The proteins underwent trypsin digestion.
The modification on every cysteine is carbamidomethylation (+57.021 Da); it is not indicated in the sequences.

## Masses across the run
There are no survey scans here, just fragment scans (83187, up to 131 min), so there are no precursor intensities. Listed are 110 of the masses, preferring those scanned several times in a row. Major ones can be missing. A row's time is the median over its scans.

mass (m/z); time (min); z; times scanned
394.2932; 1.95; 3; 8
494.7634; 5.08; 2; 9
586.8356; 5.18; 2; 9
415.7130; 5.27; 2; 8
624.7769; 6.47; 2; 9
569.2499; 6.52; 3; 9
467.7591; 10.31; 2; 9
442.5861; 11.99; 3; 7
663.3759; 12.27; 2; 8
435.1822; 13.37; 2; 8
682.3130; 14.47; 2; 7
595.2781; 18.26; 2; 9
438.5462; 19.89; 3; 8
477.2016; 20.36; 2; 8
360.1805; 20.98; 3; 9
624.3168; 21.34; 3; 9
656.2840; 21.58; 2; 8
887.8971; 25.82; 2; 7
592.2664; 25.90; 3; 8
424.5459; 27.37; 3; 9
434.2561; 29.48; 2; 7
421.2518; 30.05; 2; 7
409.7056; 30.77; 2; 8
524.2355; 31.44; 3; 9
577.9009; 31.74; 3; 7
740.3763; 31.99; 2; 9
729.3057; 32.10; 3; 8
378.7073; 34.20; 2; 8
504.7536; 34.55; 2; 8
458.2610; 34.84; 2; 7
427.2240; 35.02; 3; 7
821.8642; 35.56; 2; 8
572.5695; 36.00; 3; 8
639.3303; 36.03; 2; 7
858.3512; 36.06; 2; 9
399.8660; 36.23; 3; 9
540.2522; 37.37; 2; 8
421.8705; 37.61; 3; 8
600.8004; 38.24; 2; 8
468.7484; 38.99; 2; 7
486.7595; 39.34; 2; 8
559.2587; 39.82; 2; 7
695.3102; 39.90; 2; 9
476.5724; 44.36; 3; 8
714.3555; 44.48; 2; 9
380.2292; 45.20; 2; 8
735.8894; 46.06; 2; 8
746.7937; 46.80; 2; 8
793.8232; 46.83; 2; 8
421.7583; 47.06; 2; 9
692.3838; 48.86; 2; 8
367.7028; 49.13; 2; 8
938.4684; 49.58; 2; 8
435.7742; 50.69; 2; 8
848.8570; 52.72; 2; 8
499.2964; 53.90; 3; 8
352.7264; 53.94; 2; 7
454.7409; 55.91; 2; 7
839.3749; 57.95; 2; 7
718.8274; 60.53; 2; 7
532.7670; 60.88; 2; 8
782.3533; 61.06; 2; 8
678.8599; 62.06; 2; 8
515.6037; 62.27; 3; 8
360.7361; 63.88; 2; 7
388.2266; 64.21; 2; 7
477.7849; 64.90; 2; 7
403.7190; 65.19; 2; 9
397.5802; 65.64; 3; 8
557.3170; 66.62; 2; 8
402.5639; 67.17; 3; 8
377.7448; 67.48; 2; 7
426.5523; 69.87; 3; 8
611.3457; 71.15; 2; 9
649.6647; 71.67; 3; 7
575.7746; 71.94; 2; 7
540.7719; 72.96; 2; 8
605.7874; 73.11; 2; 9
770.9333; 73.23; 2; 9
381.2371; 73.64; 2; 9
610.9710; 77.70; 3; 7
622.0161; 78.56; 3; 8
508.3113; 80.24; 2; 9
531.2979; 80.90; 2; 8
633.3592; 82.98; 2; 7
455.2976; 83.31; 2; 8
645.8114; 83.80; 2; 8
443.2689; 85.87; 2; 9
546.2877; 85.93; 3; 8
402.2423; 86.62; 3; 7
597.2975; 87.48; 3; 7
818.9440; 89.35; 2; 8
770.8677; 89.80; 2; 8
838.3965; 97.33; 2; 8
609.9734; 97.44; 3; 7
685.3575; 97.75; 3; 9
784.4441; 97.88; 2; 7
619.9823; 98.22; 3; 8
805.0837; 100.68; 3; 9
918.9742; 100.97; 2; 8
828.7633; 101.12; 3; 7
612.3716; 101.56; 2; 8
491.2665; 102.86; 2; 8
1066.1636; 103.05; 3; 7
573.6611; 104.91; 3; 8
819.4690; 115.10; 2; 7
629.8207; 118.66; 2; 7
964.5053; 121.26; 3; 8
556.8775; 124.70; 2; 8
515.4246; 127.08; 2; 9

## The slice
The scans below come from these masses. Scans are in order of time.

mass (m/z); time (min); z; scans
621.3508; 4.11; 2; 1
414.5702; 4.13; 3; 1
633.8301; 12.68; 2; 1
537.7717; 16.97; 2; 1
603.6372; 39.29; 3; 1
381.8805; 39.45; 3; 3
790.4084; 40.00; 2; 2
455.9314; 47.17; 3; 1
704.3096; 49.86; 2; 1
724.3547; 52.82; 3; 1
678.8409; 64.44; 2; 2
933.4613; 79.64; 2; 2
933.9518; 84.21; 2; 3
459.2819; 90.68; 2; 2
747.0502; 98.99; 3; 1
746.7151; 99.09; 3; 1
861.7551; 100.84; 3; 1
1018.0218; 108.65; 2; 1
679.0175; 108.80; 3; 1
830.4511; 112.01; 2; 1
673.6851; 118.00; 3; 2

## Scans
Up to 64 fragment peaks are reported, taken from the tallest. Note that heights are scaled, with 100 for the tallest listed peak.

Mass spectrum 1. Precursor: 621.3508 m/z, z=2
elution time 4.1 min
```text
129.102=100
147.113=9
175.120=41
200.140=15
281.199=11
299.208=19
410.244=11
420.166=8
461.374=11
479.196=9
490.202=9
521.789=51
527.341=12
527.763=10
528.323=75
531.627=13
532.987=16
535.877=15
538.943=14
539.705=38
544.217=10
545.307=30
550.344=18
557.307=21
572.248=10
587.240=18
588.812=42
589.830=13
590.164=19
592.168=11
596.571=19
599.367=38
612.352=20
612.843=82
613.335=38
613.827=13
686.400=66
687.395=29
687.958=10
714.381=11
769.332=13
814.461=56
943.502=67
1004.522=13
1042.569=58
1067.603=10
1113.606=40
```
Marked peaks:
- y1, 175.120
- y4, 528.323
- y5, 599.367
- y6, 686.400
- y7, 814.461
- y8, 943.502
- y9, 1042.569
- y9++, 521.789
- y10, 1113.606
- y10++, 557.307
- b2, 200.140
- b3, 299.208
- b7, 714.381
- b3-H2O, 281.199
- b4-H2O, 410.244
- prec-H2O++, 612.352
- prec-NH3++, 612.843
Suggested sequence: KAVEQSAPQKR
Confidence: near certain
Not ruled out: -

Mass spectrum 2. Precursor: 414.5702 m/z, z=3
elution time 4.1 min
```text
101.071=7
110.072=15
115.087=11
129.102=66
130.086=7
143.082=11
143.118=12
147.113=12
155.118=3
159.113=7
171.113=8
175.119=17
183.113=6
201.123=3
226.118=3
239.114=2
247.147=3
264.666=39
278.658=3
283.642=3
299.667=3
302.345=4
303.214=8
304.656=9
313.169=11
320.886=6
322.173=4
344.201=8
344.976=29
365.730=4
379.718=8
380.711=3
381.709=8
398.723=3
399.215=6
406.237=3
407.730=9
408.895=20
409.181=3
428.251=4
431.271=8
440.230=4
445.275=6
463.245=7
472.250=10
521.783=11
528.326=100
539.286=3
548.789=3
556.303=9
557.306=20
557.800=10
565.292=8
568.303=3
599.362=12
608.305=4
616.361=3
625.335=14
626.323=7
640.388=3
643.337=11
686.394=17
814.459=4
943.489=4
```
The same neutral mass as scan 1, in a different charge state and at about the same time. Recurring here: that scan's y1, y4, y5, y6, y7, y8, y9++ and y10++.
Marked peaks:
- y1, 175.119
- y2, 303.214
- y3, 431.271
- y4, 528.326
- y4++, 264.666
- y5, 599.362
- y6, 686.394
- y7, 814.459
- y7++, 407.730
- y8, 943.489
- y8++, 472.250
- y9++, 521.783
- y10++, 557.306
- b4, 428.251
- b5, 556.303
- b5++, 278.658
- b6, 643.337
- b6++, 322.173
- y7-H2O++, 398.723
- y7-NH3++, 399.215
- y8-H2O++, 463.245
- y10-NH3++, 548.789
- b2-NH3, 183.113
- b5-NH3, 539.286
- b6-H2O, 625.335
- b6-NH3, 626.323
- b6-H2O++, 313.169
- prec-NH3+++, 408.895
- internal-AV-CO, 143.118
- internal-AV, 171.113
- internal-PQ, 226.118
- Imm-Q, 101.071
Suggested sequence: KAVEQSAPQKR
Confidence: near certain
Not ruled out: -

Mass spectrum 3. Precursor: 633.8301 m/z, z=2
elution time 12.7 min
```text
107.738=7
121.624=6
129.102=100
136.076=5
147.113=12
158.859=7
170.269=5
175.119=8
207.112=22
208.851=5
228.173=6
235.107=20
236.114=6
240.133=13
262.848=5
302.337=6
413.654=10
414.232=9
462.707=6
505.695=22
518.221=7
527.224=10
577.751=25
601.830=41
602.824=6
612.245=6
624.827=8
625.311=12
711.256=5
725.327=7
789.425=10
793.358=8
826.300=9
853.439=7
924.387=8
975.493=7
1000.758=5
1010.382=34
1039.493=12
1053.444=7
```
Marked peaks:
- y1, 147.113
- y5, 612.245
- y6, 725.327
- y7, 853.439
- y9, 1039.493
- b2, 228.173
- b4, 414.232
- y1-H2O, 129.102
- y7-CH4SO, 789.425
- y9-CH4SO, 975.493
- prec-CH4SO++, 601.830
- prec-H2O++, 624.827
- prec-NH3++, 625.311
Suggested sequence: KVADKLTGM[+15.9949]CK
Confidence: near certain
Not ruled out: -

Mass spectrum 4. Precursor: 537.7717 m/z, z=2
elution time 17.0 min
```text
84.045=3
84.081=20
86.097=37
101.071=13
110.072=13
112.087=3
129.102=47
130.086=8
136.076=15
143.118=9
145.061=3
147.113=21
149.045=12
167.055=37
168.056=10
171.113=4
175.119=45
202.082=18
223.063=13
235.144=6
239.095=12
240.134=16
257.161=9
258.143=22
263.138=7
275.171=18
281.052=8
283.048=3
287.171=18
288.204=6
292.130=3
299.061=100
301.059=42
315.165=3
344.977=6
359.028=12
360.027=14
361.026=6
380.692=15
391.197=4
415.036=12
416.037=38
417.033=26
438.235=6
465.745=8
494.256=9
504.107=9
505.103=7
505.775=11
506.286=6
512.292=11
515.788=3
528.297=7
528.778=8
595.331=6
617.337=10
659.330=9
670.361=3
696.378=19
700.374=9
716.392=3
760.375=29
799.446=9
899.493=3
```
Marked peaks:
- y1, 175.119
- y2, 288.204
- y4, 512.292
- y5, 659.330
- y6, 760.375
- y6++, 380.692
- y8++, 465.745
- y9++, 494.256
- b2, 145.061
- b3, 202.082
- b4, 315.165
- y5-CH4SO, 595.331
- y6-CH4SO, 696.378
- a4, 287.171
- prec-CH4SO++, 505.775
- Imm-L/I, 86.097
- Imm-H, 110.072
- Imm-R-NH3, 112.087
Suggested sequence: SGGITM[+15.9949]SHLR
Confidence: near certain
Not ruled out: -

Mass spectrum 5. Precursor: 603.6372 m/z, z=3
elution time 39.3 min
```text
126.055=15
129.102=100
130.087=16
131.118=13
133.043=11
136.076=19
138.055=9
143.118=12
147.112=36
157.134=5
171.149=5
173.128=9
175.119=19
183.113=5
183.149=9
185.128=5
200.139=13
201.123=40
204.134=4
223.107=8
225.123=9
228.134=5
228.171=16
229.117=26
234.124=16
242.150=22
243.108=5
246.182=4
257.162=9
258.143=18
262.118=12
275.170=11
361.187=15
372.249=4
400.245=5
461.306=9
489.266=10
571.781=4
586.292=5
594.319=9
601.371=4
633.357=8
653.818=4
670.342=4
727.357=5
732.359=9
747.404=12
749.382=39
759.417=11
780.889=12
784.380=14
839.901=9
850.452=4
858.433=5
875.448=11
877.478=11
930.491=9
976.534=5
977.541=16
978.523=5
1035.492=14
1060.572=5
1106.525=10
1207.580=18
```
Marked peaks:
- y1, 147.112
- y2, 246.182
- y4, 461.306
- y6, 633.357
- y7, 747.404
- y8, 875.448
- y9, 1035.492
- y10, 1106.525
- y11, 1207.580
- y12++, 653.818
- y13++, 727.357
- y14++, 784.380
- b2, 242.150
- y1-H2O, 129.102
- y1-NH3, 130.087
- y2-H2O, 228.171
- y8-NH3, 858.433
- y15-NH3++, 839.901
- b2-NH3, 225.123
- internal-NFV, 361.187
- Imm-C(cam), 133.043
Suggested sequence: IQNFVTACQNGDSKVK
Confidence: near certain
Not ruled out: -

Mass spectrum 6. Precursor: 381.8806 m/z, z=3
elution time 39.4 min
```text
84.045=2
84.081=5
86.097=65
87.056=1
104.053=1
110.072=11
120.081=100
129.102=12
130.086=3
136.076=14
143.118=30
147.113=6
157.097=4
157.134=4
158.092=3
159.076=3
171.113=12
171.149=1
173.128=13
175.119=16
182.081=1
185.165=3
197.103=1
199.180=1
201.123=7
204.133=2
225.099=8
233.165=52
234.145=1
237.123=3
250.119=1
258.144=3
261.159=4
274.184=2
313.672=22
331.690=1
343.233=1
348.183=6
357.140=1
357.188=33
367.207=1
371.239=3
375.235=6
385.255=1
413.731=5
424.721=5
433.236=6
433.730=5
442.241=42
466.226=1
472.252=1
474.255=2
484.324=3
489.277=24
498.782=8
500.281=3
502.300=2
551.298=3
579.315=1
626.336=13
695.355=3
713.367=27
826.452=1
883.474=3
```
Marked peaks:
- y1, 175.119
- y2, 274.184
- y3, 375.235
- y4, 489.277
- y5, 626.336
- y5++, 313.672
- y6, 713.367
- y6++, 357.188
- y7, 826.452
- y7++, 413.731
- y8, 883.474
- y8++, 442.241
- y9++, 498.782
- b2, 261.159
- y1-NH3, 158.092
- y4-NH3, 472.252
- y6-H2O, 695.355
- y6-H2O++, 348.183
- y8-H2O++, 433.236
- y8-NH3++, 433.730
- b5-H2O, 500.281
- a2, 233.165
- internal-IG-CO, 143.118
- internal-IG, 171.113
- internal-LS-CO, 173.128
- internal-SH-CO, 197.103
- internal-LS, 201.123
- internal-SH, 225.099
- internal-GLS, 258.144
- Imm-L/I, 86.097
- Imm-N, 87.056
- Imm-H, 110.072
- Imm-F, 120.081
Suggested sequence: FIGLSHNTVR
Confidence: near certain
Not ruled out: -

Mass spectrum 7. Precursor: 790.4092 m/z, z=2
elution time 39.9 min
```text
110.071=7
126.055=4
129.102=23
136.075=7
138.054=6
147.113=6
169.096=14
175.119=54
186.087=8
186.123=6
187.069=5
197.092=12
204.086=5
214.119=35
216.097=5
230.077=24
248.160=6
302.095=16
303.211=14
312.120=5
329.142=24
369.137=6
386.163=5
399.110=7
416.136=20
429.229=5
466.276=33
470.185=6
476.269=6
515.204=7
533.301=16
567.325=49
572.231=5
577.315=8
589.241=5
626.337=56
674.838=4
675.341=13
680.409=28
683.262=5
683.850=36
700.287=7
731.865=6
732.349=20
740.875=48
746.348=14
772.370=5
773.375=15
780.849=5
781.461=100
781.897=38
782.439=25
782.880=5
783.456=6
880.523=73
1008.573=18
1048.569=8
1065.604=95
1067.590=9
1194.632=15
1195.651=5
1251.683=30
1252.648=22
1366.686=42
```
Marked peaks:
- y1, 175.119
- y2, 303.211
- y3, 466.276
- y4, 567.325
- y5, 680.409
- y6, 781.461
- y7, 880.523
- y8, 1008.573
- y9, 1065.604
- y9++, 533.301
- y10, 1194.632
- y11, 1251.683
- y11++, 626.337
- y12, 1366.686
- y12++, 683.850
- y13++, 740.875
- b2, 214.119
- b3, 329.142
- b4, 386.163
- b5, 515.204
- b6, 572.231
- b7, 700.287
- y9-NH3, 1048.569
- y12-H2O++, 674.838
- y12-NH3++, 675.341
- y13-H2O++, 731.865
- y13-NH3++, 732.349
- b2-NH3, 197.092
- b3-NH3, 312.120
- b4-NH3, 369.137
- b7-NH3, 683.262
- a2, 186.123
- prec-NH3++, 781.897
- internal-GQ, 186.087
- internal-GE, 187.069
- internal-ND, 230.077
- internal-DGE, 302.095
- Imm-Y, 136.075
Suggested sequence: VNDGEGQVTLTYKR
Confidence: near certain
Not ruled out: -

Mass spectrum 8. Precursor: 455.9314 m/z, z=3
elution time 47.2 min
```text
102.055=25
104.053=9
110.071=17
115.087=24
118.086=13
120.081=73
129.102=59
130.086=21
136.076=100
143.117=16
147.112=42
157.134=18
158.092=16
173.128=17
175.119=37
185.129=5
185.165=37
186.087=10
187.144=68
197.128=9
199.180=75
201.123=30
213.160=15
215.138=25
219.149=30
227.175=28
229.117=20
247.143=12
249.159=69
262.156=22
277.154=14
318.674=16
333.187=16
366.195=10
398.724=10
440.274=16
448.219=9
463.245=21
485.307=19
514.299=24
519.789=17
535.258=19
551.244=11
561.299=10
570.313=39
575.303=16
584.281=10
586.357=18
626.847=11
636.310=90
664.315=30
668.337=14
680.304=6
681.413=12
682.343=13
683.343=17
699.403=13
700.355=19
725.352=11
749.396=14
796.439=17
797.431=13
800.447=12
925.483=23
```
Marked peaks:
- y1, 175.119
- y3, 440.274
- y5, 681.413
- y6, 796.439
- y6++, 398.724
- y7, 925.483
- y7++, 463.245
- y8++, 519.789
- y9++, 570.313
- y10++, 626.847
- b2, 227.175
- y1-NH3, 158.092
- y9-H2O++, 561.299
- a2, 199.180
- Imm-E, 102.055
- Imm-H, 110.071
Suggested sequence: LLTLEDQLHKR
Confidence: near certain
Not ruled out: -

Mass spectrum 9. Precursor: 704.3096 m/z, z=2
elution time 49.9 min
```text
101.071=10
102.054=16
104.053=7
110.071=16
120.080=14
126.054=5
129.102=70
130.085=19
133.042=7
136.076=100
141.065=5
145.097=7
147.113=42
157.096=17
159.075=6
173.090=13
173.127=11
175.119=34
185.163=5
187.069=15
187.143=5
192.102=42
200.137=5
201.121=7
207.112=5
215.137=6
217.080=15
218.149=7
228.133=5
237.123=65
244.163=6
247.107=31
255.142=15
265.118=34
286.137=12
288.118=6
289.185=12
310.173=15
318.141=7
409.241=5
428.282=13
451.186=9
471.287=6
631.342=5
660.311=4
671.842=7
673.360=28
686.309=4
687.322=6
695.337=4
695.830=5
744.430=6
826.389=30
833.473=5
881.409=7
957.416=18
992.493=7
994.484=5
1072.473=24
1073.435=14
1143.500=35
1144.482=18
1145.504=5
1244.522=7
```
Marked peaks:
- y1, 147.113
- y2, 310.173
- y3, 409.241
- y7, 826.389
- y8, 957.416
- y9, 1072.473
- y10, 1143.500
- y11, 1244.522
- b2, 265.118
- b4, 451.186
- y1-H2O, 129.102
- y1-NH3, 130.085
- b2-H2O, 247.107
- b3-H2O, 318.141
- a2, 237.123
- internal-TA-CO, 145.097
- internal-AD-CO, 159.075
- internal-TA, 173.090
- internal-AD, 187.069
- internal-TD, 217.080
- internal-TAD, 288.118
- Imm-M, 104.053
- Imm-Y, 136.076
Suggested sequence: YTADMSNTDVYK
Confidence: near certain
Not ruled out: -

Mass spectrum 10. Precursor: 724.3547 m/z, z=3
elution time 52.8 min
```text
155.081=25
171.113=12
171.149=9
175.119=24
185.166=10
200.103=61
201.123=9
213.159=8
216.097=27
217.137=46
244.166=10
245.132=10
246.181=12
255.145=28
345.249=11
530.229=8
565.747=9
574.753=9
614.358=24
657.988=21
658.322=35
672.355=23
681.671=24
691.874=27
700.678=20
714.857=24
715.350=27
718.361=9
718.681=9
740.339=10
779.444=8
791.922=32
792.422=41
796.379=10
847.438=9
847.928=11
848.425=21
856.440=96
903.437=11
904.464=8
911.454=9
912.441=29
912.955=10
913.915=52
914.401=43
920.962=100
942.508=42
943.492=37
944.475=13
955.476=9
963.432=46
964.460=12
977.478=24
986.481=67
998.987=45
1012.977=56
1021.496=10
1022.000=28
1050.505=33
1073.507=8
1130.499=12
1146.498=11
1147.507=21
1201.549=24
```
Marked peaks:
- y2, 246.181
- y3, 345.249
- y6, 779.444
- y7, 942.508
- y13++, 791.922
- y14++, 856.440
- y15++, 920.962
- y16++, 986.481
- y16+++, 657.988
- y17++, 1022.000
- y17+++, 681.671
- y18++, 1050.505
- y18+++, 700.678
- b3, 200.103
- b10++, 530.229
- b11++, 565.747
- b16++, 913.915
- b18++, 1012.977
- y14-H2O++, 847.438
- y14-NH3++, 847.928
- y15-NH3++, 912.441
- y16-H2O++, 977.478
- prec-NH3+++, 718.681
- internal-AV, 171.113
- y16+++ iso1, 658.322
- y13++ iso1, 792.422
- y14-NH3++ iso1, 848.425
Suggested sequence: AGAMEEGREQAVYYRDVVK
Confidence: near certain
Not ruled out: -

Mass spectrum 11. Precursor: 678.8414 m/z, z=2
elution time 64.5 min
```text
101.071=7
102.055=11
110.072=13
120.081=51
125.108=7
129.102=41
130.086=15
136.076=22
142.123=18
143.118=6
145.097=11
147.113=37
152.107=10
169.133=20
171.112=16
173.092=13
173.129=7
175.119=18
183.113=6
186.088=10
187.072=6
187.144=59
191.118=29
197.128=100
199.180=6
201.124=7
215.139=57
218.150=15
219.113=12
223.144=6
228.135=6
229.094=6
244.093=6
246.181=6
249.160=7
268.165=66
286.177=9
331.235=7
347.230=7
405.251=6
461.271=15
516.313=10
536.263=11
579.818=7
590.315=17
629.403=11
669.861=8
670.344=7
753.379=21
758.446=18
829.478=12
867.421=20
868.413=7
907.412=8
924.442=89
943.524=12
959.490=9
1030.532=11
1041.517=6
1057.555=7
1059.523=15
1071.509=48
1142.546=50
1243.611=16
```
Marked peaks:
- y1, 147.113
- y2, 246.181
- y3, 347.230
- y4, 461.271
- y5, 590.315
- y6, 753.379
- y7, 867.421
- y8, 924.442
- y9, 1071.509
- y9++, 536.263
- y10, 1142.546
- y11, 1243.611
- b2, 215.139
- b3, 286.177
- y1-H2O, 129.102
- y1-NH3, 130.086
- y8-NH3, 907.412
- b2-H2O, 197.128
- b3-H2O, 268.165
- a2, 187.144
- internal-TA-CO, 145.097
- internal-TA, 173.092
- internal-TV-CO, 173.129
- internal-TV-H2O, 183.113
- internal-AF-CO, 191.118
- internal-TV, 201.124
- internal-AF, 219.113
- internal-EN, 244.093
- Imm-E, 102.055
- Imm-F, 120.081
- Imm-Y, 136.076
Suggested sequence: LTAFGNYENTVK
Confidence: near certain
Not ruled out: -
Probable second peptide in the scan: LGENNAELNALAK (2+, m/z 678.86): b2 171.112, y2 218.150, y3 331.235, y5 516.313, y6 629.403, y7 758.446, y8 829.478, y9 943.524

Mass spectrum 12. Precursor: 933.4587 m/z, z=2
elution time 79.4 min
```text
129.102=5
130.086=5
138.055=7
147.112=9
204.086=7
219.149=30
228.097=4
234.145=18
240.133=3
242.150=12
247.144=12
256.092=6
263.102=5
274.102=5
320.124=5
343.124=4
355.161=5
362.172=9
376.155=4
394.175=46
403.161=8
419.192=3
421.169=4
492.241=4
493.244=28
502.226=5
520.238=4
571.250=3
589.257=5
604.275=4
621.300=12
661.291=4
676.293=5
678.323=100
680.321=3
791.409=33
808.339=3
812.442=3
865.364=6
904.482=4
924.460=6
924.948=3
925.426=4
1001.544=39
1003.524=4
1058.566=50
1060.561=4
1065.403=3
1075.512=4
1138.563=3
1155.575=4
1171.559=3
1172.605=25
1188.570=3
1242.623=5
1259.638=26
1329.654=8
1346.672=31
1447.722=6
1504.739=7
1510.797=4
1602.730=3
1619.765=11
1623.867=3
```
Marked peaks:
- y1, 147.112
- y2, 234.145
- y3, 394.175
- y4, 493.244
- y5, 621.300
- y6, 678.323
- y7, 791.409
- y8, 904.482
- y9, 1001.544
- y10, 1058.566
- y11, 1172.605
- y12, 1259.638
- y13, 1346.672
- y14, 1447.722
- y15, 1504.739
- y16, 1619.765
- b2, 247.144
- b3, 362.172
- b4, 419.192
- b5, 520.238
- b8, 808.339
- b9, 865.364
- b11, 1075.512
- y1-H2O, 129.102
- y1-NH3, 130.086
- y5-NH3, 604.275
- y6-NH3, 661.291
- y11-NH3, 1155.575
- y12-NH3, 1242.623
- y13-NH3, 1329.654
- y16-NH3, 1602.730
- b5-H2O, 502.226
- b6-H2O, 589.257
- b7-H2O, 676.293
- b12-NH3, 1171.559
- a2, 219.149
- prec-H2O++, 924.460
- prec-NH3++, 924.948
- internal-DGT-H2O, 256.092
- internal-FD, 263.102
- internal-DGT, 274.102
- internal-FDG, 320.124
- internal-FDGT, 421.169
Suggested sequence: VFDGTSSNGPLLGQVCSK
Confidence: near certain
Not ruled out: -

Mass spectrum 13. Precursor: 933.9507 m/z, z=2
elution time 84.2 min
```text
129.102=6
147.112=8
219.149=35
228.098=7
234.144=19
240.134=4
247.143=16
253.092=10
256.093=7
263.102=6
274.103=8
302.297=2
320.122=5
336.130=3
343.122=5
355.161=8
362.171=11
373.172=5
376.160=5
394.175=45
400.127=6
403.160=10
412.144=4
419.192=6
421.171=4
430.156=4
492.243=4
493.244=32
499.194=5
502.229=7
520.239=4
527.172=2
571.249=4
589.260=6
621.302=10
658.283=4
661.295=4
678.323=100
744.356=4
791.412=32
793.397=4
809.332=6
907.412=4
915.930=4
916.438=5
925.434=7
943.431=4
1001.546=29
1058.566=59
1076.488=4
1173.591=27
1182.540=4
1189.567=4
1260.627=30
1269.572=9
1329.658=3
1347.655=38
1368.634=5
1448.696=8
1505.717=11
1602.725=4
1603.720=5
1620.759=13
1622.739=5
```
Compared with scan 12, this peptide measures about 0.98 Da heavier. Recurring here: that scan's y2, y3, y4, y5, y6, y7, y9 and y10. Shifted by that mass: that scan's b8 to 809.332, b11 to 1076.488, y11 to 1173.591, y12 to 1260.627, y13 to 1347.655.
Marked peaks:
- y1, 147.112
- y2, 234.144
- y3, 394.175
- y4, 493.244
- y5, 621.302
- y6, 678.323
- y7, 791.412
- y9, 1001.546
- y10, 1058.566
- y11, 1173.591
- y12, 1260.627
- y13, 1347.655
- y14, 1448.696
- y15, 1505.717
- y16, 1620.759
- b2, 247.143
- b3, 362.171
- b4, 419.192
- b5, 520.239
- b8, 809.332
- b11, 1076.488
- b12, 1189.567
- y1-H2O, 129.102
- y3-H2O, 376.160
- y6-NH3, 661.295
- y13-H2O, 1329.658
- y15-H2O++, 744.356
- y16-NH3, 1603.720
- b5-H2O, 502.229
- b6-H2O, 589.260
- a2, 219.149
- a5, 492.243
- prec-NH3++, 925.434
- internal-DGT-H2O, 256.093
- internal-FD, 263.102
- internal-DGT, 274.103
- internal-FDG, 320.122
- internal-FDGT, 421.171
Suggested sequence: VFDGTSSN[+0.9840]GPLLGQVCSK
Confidence: near certain
Not ruled out: -

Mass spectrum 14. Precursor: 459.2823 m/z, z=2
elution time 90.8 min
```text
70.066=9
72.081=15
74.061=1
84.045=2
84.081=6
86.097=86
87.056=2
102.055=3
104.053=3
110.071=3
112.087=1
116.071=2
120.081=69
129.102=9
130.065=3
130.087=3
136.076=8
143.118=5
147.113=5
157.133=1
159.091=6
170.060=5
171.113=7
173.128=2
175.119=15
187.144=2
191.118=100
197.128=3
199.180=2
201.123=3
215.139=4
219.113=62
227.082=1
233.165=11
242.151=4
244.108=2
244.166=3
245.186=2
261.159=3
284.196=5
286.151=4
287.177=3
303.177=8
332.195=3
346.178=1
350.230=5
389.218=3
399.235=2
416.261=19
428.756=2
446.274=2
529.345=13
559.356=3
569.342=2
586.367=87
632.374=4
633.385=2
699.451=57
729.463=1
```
Marked peaks:
- y1, 175.119
- y2, 303.177
- y3, 416.261
- y4, 529.345
- y5, 586.367
- y6, 699.451
- y6++, 350.230
- b2, 219.113
- b3, 332.195
- b4, 389.218
- y2-NH3, 286.151
- y3-NH3, 399.235
- y5-NH3, 569.342
- a2, 191.118
- internal-LG-CO, 143.118
- internal-LG, 171.113
- internal-FL-CO, 233.165
- internal-LQ, 242.151
- internal-FL, 261.159
- internal-LGL, 284.196
- Imm-Q-NH3, 84.045
- Imm-L/I, 86.097
- Imm-R-NH3, 112.087
- Imm-F, 120.081
Suggested sequence: AFLGLLQR
Confidence: near certain
Not ruled out: -

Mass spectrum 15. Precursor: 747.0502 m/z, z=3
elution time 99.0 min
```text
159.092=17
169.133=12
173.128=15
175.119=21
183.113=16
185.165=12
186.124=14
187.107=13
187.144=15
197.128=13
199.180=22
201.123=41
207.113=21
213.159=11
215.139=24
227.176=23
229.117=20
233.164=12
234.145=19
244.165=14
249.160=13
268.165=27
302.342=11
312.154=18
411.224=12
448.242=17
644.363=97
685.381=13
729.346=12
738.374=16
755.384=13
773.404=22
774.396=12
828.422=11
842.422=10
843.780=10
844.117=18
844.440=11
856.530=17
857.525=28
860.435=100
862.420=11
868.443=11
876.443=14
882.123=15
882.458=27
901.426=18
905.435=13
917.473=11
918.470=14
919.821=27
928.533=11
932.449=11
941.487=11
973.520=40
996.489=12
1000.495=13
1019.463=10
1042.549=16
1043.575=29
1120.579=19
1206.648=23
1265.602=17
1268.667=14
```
Marked peaks:
- y2, 234.145
- y4, 448.242
- y6, 644.363
- y7, 773.404
- y8, 860.435
- y9, 973.520
- y10, 1120.579
- b2, 186.124
- b7, 685.381
- b12, 1265.602
- y7-H2O, 755.384
- y8-H2O, 842.422
- b10-NH3, 941.487
- internal-PVD, 312.154
- internal-PVDV, 411.224
Suggested sequence: GKTLVADVSSCFLSEPVDVSK via the M+1 peak
Confidence: very likely
Not ruled out: -

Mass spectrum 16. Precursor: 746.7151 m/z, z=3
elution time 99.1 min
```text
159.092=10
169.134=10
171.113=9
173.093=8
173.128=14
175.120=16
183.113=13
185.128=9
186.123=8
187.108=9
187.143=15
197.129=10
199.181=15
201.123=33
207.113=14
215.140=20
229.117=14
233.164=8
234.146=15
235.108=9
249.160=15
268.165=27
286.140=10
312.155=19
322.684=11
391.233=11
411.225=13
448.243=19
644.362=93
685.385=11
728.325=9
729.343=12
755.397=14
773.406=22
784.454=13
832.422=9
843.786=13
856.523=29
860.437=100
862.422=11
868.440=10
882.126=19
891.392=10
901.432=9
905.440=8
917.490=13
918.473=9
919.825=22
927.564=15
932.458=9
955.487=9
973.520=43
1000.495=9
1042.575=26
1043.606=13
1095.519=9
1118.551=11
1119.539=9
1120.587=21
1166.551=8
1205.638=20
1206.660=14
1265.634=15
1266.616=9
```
Marked peaks:
- y2, 234.146
- y4, 448.243
- y6, 644.362
- y6++, 322.684
- y7, 773.406
- y8, 860.437
- y9, 973.520
- y10, 1120.587
- b2, 186.123
- b7, 685.385
- b8, 784.454
- b11, 1118.551
- b12, 1265.634
- y7-H2O, 755.397
- internal-VAD, 286.140
- internal-PVD, 312.155
- internal-PVDV, 411.225
Suggested sequence: GKTLVADVSSCFLSEPVDVSK
Confidence: near certain
Not ruled out: -

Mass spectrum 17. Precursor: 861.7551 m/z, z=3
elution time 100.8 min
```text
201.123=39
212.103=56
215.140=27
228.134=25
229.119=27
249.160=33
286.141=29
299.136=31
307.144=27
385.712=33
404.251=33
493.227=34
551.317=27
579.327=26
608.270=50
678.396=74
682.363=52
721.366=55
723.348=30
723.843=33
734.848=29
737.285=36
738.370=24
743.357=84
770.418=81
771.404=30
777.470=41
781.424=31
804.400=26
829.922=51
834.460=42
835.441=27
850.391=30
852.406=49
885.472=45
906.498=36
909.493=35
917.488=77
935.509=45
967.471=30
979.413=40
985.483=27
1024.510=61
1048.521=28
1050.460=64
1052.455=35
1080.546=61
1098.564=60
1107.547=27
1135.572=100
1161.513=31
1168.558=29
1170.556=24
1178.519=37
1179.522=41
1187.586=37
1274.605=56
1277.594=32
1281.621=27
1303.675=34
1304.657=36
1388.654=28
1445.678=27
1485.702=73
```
Marked peaks:
- y2, 307.144
- y3, 493.227
- y5, 737.285
- y6, 850.391
- y7, 979.413
- y8, 1050.460
- y9, 1178.519
- y10, 1277.594
- y12, 1445.678
- y12++, 723.348
- b6, 579.327
- b7, 678.396
- b8, 777.470
- b9, 906.498
- b12, 1135.572
- b14, 1303.675
- internal-VEG, 286.141
- y9 iso1, 1179.522
Suggested sequence: HAVITGVVEGGDPAVQAEIEDWCK via the M+3 peak
Confidence: near certain
Not ruled out: -

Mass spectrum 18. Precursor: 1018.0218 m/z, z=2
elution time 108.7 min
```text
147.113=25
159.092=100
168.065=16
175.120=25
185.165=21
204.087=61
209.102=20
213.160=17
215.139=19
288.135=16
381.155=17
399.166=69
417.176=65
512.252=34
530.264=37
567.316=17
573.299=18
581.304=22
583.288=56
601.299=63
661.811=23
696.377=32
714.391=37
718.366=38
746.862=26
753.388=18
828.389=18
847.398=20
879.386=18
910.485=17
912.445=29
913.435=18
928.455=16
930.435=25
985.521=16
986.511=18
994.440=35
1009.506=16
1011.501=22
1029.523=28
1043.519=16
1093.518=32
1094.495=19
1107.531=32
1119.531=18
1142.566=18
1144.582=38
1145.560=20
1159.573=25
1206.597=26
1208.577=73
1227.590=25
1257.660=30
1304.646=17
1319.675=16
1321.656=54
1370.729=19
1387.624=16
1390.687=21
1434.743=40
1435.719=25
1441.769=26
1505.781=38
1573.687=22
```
Marked peaks:
- y5, 581.304
- y6, 718.366
- y7, 847.398
- y8, 994.440
- y9, 1107.531
- y10, 1208.577
- y11, 1321.656
- y12, 1434.743
- y13, 1505.781
- y13++, 753.388
- b3, 417.176
- b4, 530.264
- b5, 601.299
- b6, 714.391
- y10-CH4SO, 1144.582
- y11-CH4SO, 1257.660
- y11-NH3, 1304.646
- b3-H2O, 399.166
- b4-H2O, 512.252
- b5-H2O, 583.288
- b6-H2O, 696.377
- prec-NH3++, 1009.506
- internal-LT, 215.139
- internal-TW, 288.135
- Imm-W, 159.092
Suggested sequence: ETWLALLTIM[+15.9949]EHTLNHP
Confidence: near certain
Not ruled out: -

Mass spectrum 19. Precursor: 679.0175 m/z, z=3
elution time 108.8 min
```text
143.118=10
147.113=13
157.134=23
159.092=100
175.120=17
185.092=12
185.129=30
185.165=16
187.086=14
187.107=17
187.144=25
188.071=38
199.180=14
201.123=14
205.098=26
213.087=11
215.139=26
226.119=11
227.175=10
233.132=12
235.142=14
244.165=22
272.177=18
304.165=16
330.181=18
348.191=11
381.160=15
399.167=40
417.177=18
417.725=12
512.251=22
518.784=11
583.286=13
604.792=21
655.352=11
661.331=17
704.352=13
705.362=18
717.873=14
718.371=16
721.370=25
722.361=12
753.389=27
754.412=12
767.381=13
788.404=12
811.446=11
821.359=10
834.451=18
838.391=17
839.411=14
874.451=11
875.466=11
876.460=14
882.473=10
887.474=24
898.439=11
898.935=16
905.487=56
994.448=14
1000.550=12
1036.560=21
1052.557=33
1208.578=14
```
The same neutral mass as scan 18, at another charge and at about the same time. Recurring here: that scan's b3, y6, y8, y10 and y13++.
Marked peaks:
- y6, 718.371
- y8, 994.448
- y10, 1208.578
- y10++, 604.792
- y11++, 661.331
- y12++, 717.873
- y13++, 753.389
- b3, 417.177
- b2-H2O, 213.087
- b3-H2O, 399.167
- b4-H2O, 512.251
- b5-H2O, 583.286
- Imm-W, 159.092
Suggested sequence: ETWLALLTIM[+15.9949]EHTLNHP
Confidence: very likely
Not ruled out: -

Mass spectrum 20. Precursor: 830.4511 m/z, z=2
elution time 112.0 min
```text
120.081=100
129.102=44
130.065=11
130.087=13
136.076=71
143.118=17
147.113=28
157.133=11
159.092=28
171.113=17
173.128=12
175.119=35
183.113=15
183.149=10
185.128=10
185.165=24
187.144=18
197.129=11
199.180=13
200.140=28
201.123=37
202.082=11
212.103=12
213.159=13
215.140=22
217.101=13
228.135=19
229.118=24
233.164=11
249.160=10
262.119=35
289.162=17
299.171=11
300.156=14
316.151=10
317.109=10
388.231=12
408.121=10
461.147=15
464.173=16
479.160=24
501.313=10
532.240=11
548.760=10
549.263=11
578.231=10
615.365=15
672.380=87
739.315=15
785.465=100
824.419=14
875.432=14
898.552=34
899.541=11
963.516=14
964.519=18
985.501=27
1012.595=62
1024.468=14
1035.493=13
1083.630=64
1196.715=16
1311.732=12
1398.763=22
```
Marked peaks:
- y1, 175.119
- y2, 289.162
- y3, 388.231
- y4, 501.313
- y5, 615.365
- y6, 672.380
- y7, 785.465
- y8, 898.552
- y9, 1012.595
- y10, 1083.630
- y11, 1196.715
- y12, 1311.732
- y13, 1398.763
- b2, 262.119
- b4, 464.173
- b8, 875.432
- internal-LG-CO, 143.118
- internal-LA-CO, 157.133
- internal-LG, 171.113
- internal-LA, 185.128
- internal-LV-CO, 185.165
- internal-NI-CO, 200.140
- internal-DL-CO, 201.123
- internal-NS, 202.082
- internal-LV, 213.159
- internal-NI, 228.135
- internal-DL, 229.118
- internal-LAN, 299.171
- internal-DLA, 300.156
- internal-SDL, 316.151
- internal-NSD, 317.109
- Imm-F, 120.081
Suggested sequence: FNSDLANILGNLVNR
Confidence: very likely
Not ruled out: -

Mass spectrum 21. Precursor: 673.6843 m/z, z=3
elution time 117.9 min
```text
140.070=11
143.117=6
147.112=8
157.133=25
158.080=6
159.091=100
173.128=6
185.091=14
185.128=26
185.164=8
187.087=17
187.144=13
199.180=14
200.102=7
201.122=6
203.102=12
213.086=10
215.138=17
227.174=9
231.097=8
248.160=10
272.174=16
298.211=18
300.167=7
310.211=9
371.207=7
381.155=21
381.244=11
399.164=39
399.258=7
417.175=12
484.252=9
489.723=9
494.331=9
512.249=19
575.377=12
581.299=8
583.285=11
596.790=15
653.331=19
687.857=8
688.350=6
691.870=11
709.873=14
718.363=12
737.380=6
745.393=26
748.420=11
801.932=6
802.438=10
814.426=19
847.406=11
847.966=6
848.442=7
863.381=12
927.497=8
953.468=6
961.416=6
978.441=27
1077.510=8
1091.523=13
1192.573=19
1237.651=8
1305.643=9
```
Relative to scan 18, the neutral mass is about 16.00 Da lighter. The peaks in common include scan 18's b3, y5, y6 and y7. Shifted by that mass, divided by the ion's charge: that scan's y8 to 978.441, y9 to 1091.523, y10 to 1192.573, y13++ to 745.393.
Marked peaks:
- y5, 581.299
- y6, 718.363
- y7, 847.406
- y8, 978.441
- y8++, 489.723
- y9, 1091.523
- y10, 1192.573
- y10++, 596.790
- y11++, 653.331
- y12++, 709.873
- y13++, 745.393
- y14++, 801.932
- b2, 231.097
- b3, 417.175
- y8-NH3, 961.416
- b2-H2O, 213.086
- b3-H2O, 399.164
- b4-H2O, 512.249
- b5-H2O, 583.285
- a2, 203.102
- internal-LA-CO, 157.133
- internal-LA, 185.128
- internal-LT-CO, 187.144
- internal-LL-CO, 199.180
- internal-LT, 215.138
- internal-LL, 227.174
- internal-WL-CO, 272.174
- internal-LAL, 298.211
- internal-WL, 300.167
- internal-WLA, 371.207
- internal-ALLT, 399.258
- Imm-W, 159.091
- y14++ iso1, 802.438
Suggested sequence: ETWLALLTIMEHTLNHP
Confidence: near certain
Not ruled out: -

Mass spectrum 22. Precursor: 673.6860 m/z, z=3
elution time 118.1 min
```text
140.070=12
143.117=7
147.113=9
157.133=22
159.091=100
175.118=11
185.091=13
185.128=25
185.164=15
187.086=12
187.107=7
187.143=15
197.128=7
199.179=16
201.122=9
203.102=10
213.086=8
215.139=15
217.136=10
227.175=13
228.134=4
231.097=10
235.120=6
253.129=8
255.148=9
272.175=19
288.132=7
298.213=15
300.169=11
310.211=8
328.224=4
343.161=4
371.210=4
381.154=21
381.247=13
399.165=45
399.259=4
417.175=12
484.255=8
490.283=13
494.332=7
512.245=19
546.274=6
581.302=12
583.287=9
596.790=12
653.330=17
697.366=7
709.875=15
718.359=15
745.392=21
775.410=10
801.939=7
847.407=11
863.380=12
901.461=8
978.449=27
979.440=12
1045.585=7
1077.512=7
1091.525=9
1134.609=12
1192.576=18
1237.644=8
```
The same precursor as scan 21 and at about the same time. Recurring here: that scan's y8, y9, y10, y10++, y11++, y12++, y13++ and y14++.
Marked peaks:
- y2, 253.129
- y5, 581.302
- y6, 718.359
- y7, 847.407
- y8, 978.449
- y9, 1091.525
- y10, 1192.576
- y10++, 596.790
- y11++, 653.330
- y12++, 709.875
- y13++, 745.392
- y14++, 801.939
- b2, 231.097
- b3, 417.175
- y2-H2O, 235.120
- b2-H2O, 213.086
- b3-H2O, 399.165
- b4-H2O, 512.245
- b5-H2O, 583.287
- a2, 203.102
- internal-LA-CO, 157.133
- internal-LA, 185.128
- internal-LT-CO, 187.143
- internal-LT-H2O, 197.128
- internal-LL-CO, 199.179
- internal-LT, 215.139
- internal-LL, 227.175
- internal-LN, 228.134
- internal-WL-CO, 272.175
- internal-TW, 288.132
- internal-LAL, 298.213
- internal-WL, 300.169
- internal-LLT-H2O, 310.211
- internal-LLT, 328.224
- internal-ALLT, 399.259
- Imm-W, 159.091
Suggested sequence: ETWLALLTIMEHTLNHP
Confidence: near certain
Not ruled out: -

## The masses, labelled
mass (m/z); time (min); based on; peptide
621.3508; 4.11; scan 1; KAVEQSAPQKR
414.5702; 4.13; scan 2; KAVEQSAPQKR
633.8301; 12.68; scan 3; KVADKLTGM[+15.9949]CK
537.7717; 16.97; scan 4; SGGITM[+15.9949]SHLR
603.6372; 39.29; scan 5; IQNFVTACQNGDSKVK
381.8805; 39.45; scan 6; FIGLSHNTVR
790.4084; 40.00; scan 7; VNDGEGQVTLTYKR
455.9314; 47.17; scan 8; LLTLEDQLHKR
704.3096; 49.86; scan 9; YTADMSNTDVYK
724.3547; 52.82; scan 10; AGAMEEGREQAVYYRDVVK
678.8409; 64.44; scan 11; LTAFGNYENTVK
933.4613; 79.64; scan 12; VFDGTSSNGPLLGQVCSK
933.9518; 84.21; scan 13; VFDGTSSN[+0.9840]GPLLGQVCSK
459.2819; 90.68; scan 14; AFLGLLQR
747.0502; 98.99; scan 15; GKTLVADVSSCFLSEPVDVSK via the M+1 peak
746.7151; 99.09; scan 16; GKTLVADVSSCFLSEPVDVSK
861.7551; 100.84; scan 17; HAVITGVVEGGDPAVQAEIEDWCK via the M+3 peak
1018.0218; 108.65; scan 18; ETWLALLTIM[+15.9949]EHTLNHP
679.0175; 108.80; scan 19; ETWLALLTIM[+15.9949]EHTLNHP
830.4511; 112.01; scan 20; FNSDLANILGNLVNR
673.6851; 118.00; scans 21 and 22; ETWLALLTIMEHTLNHP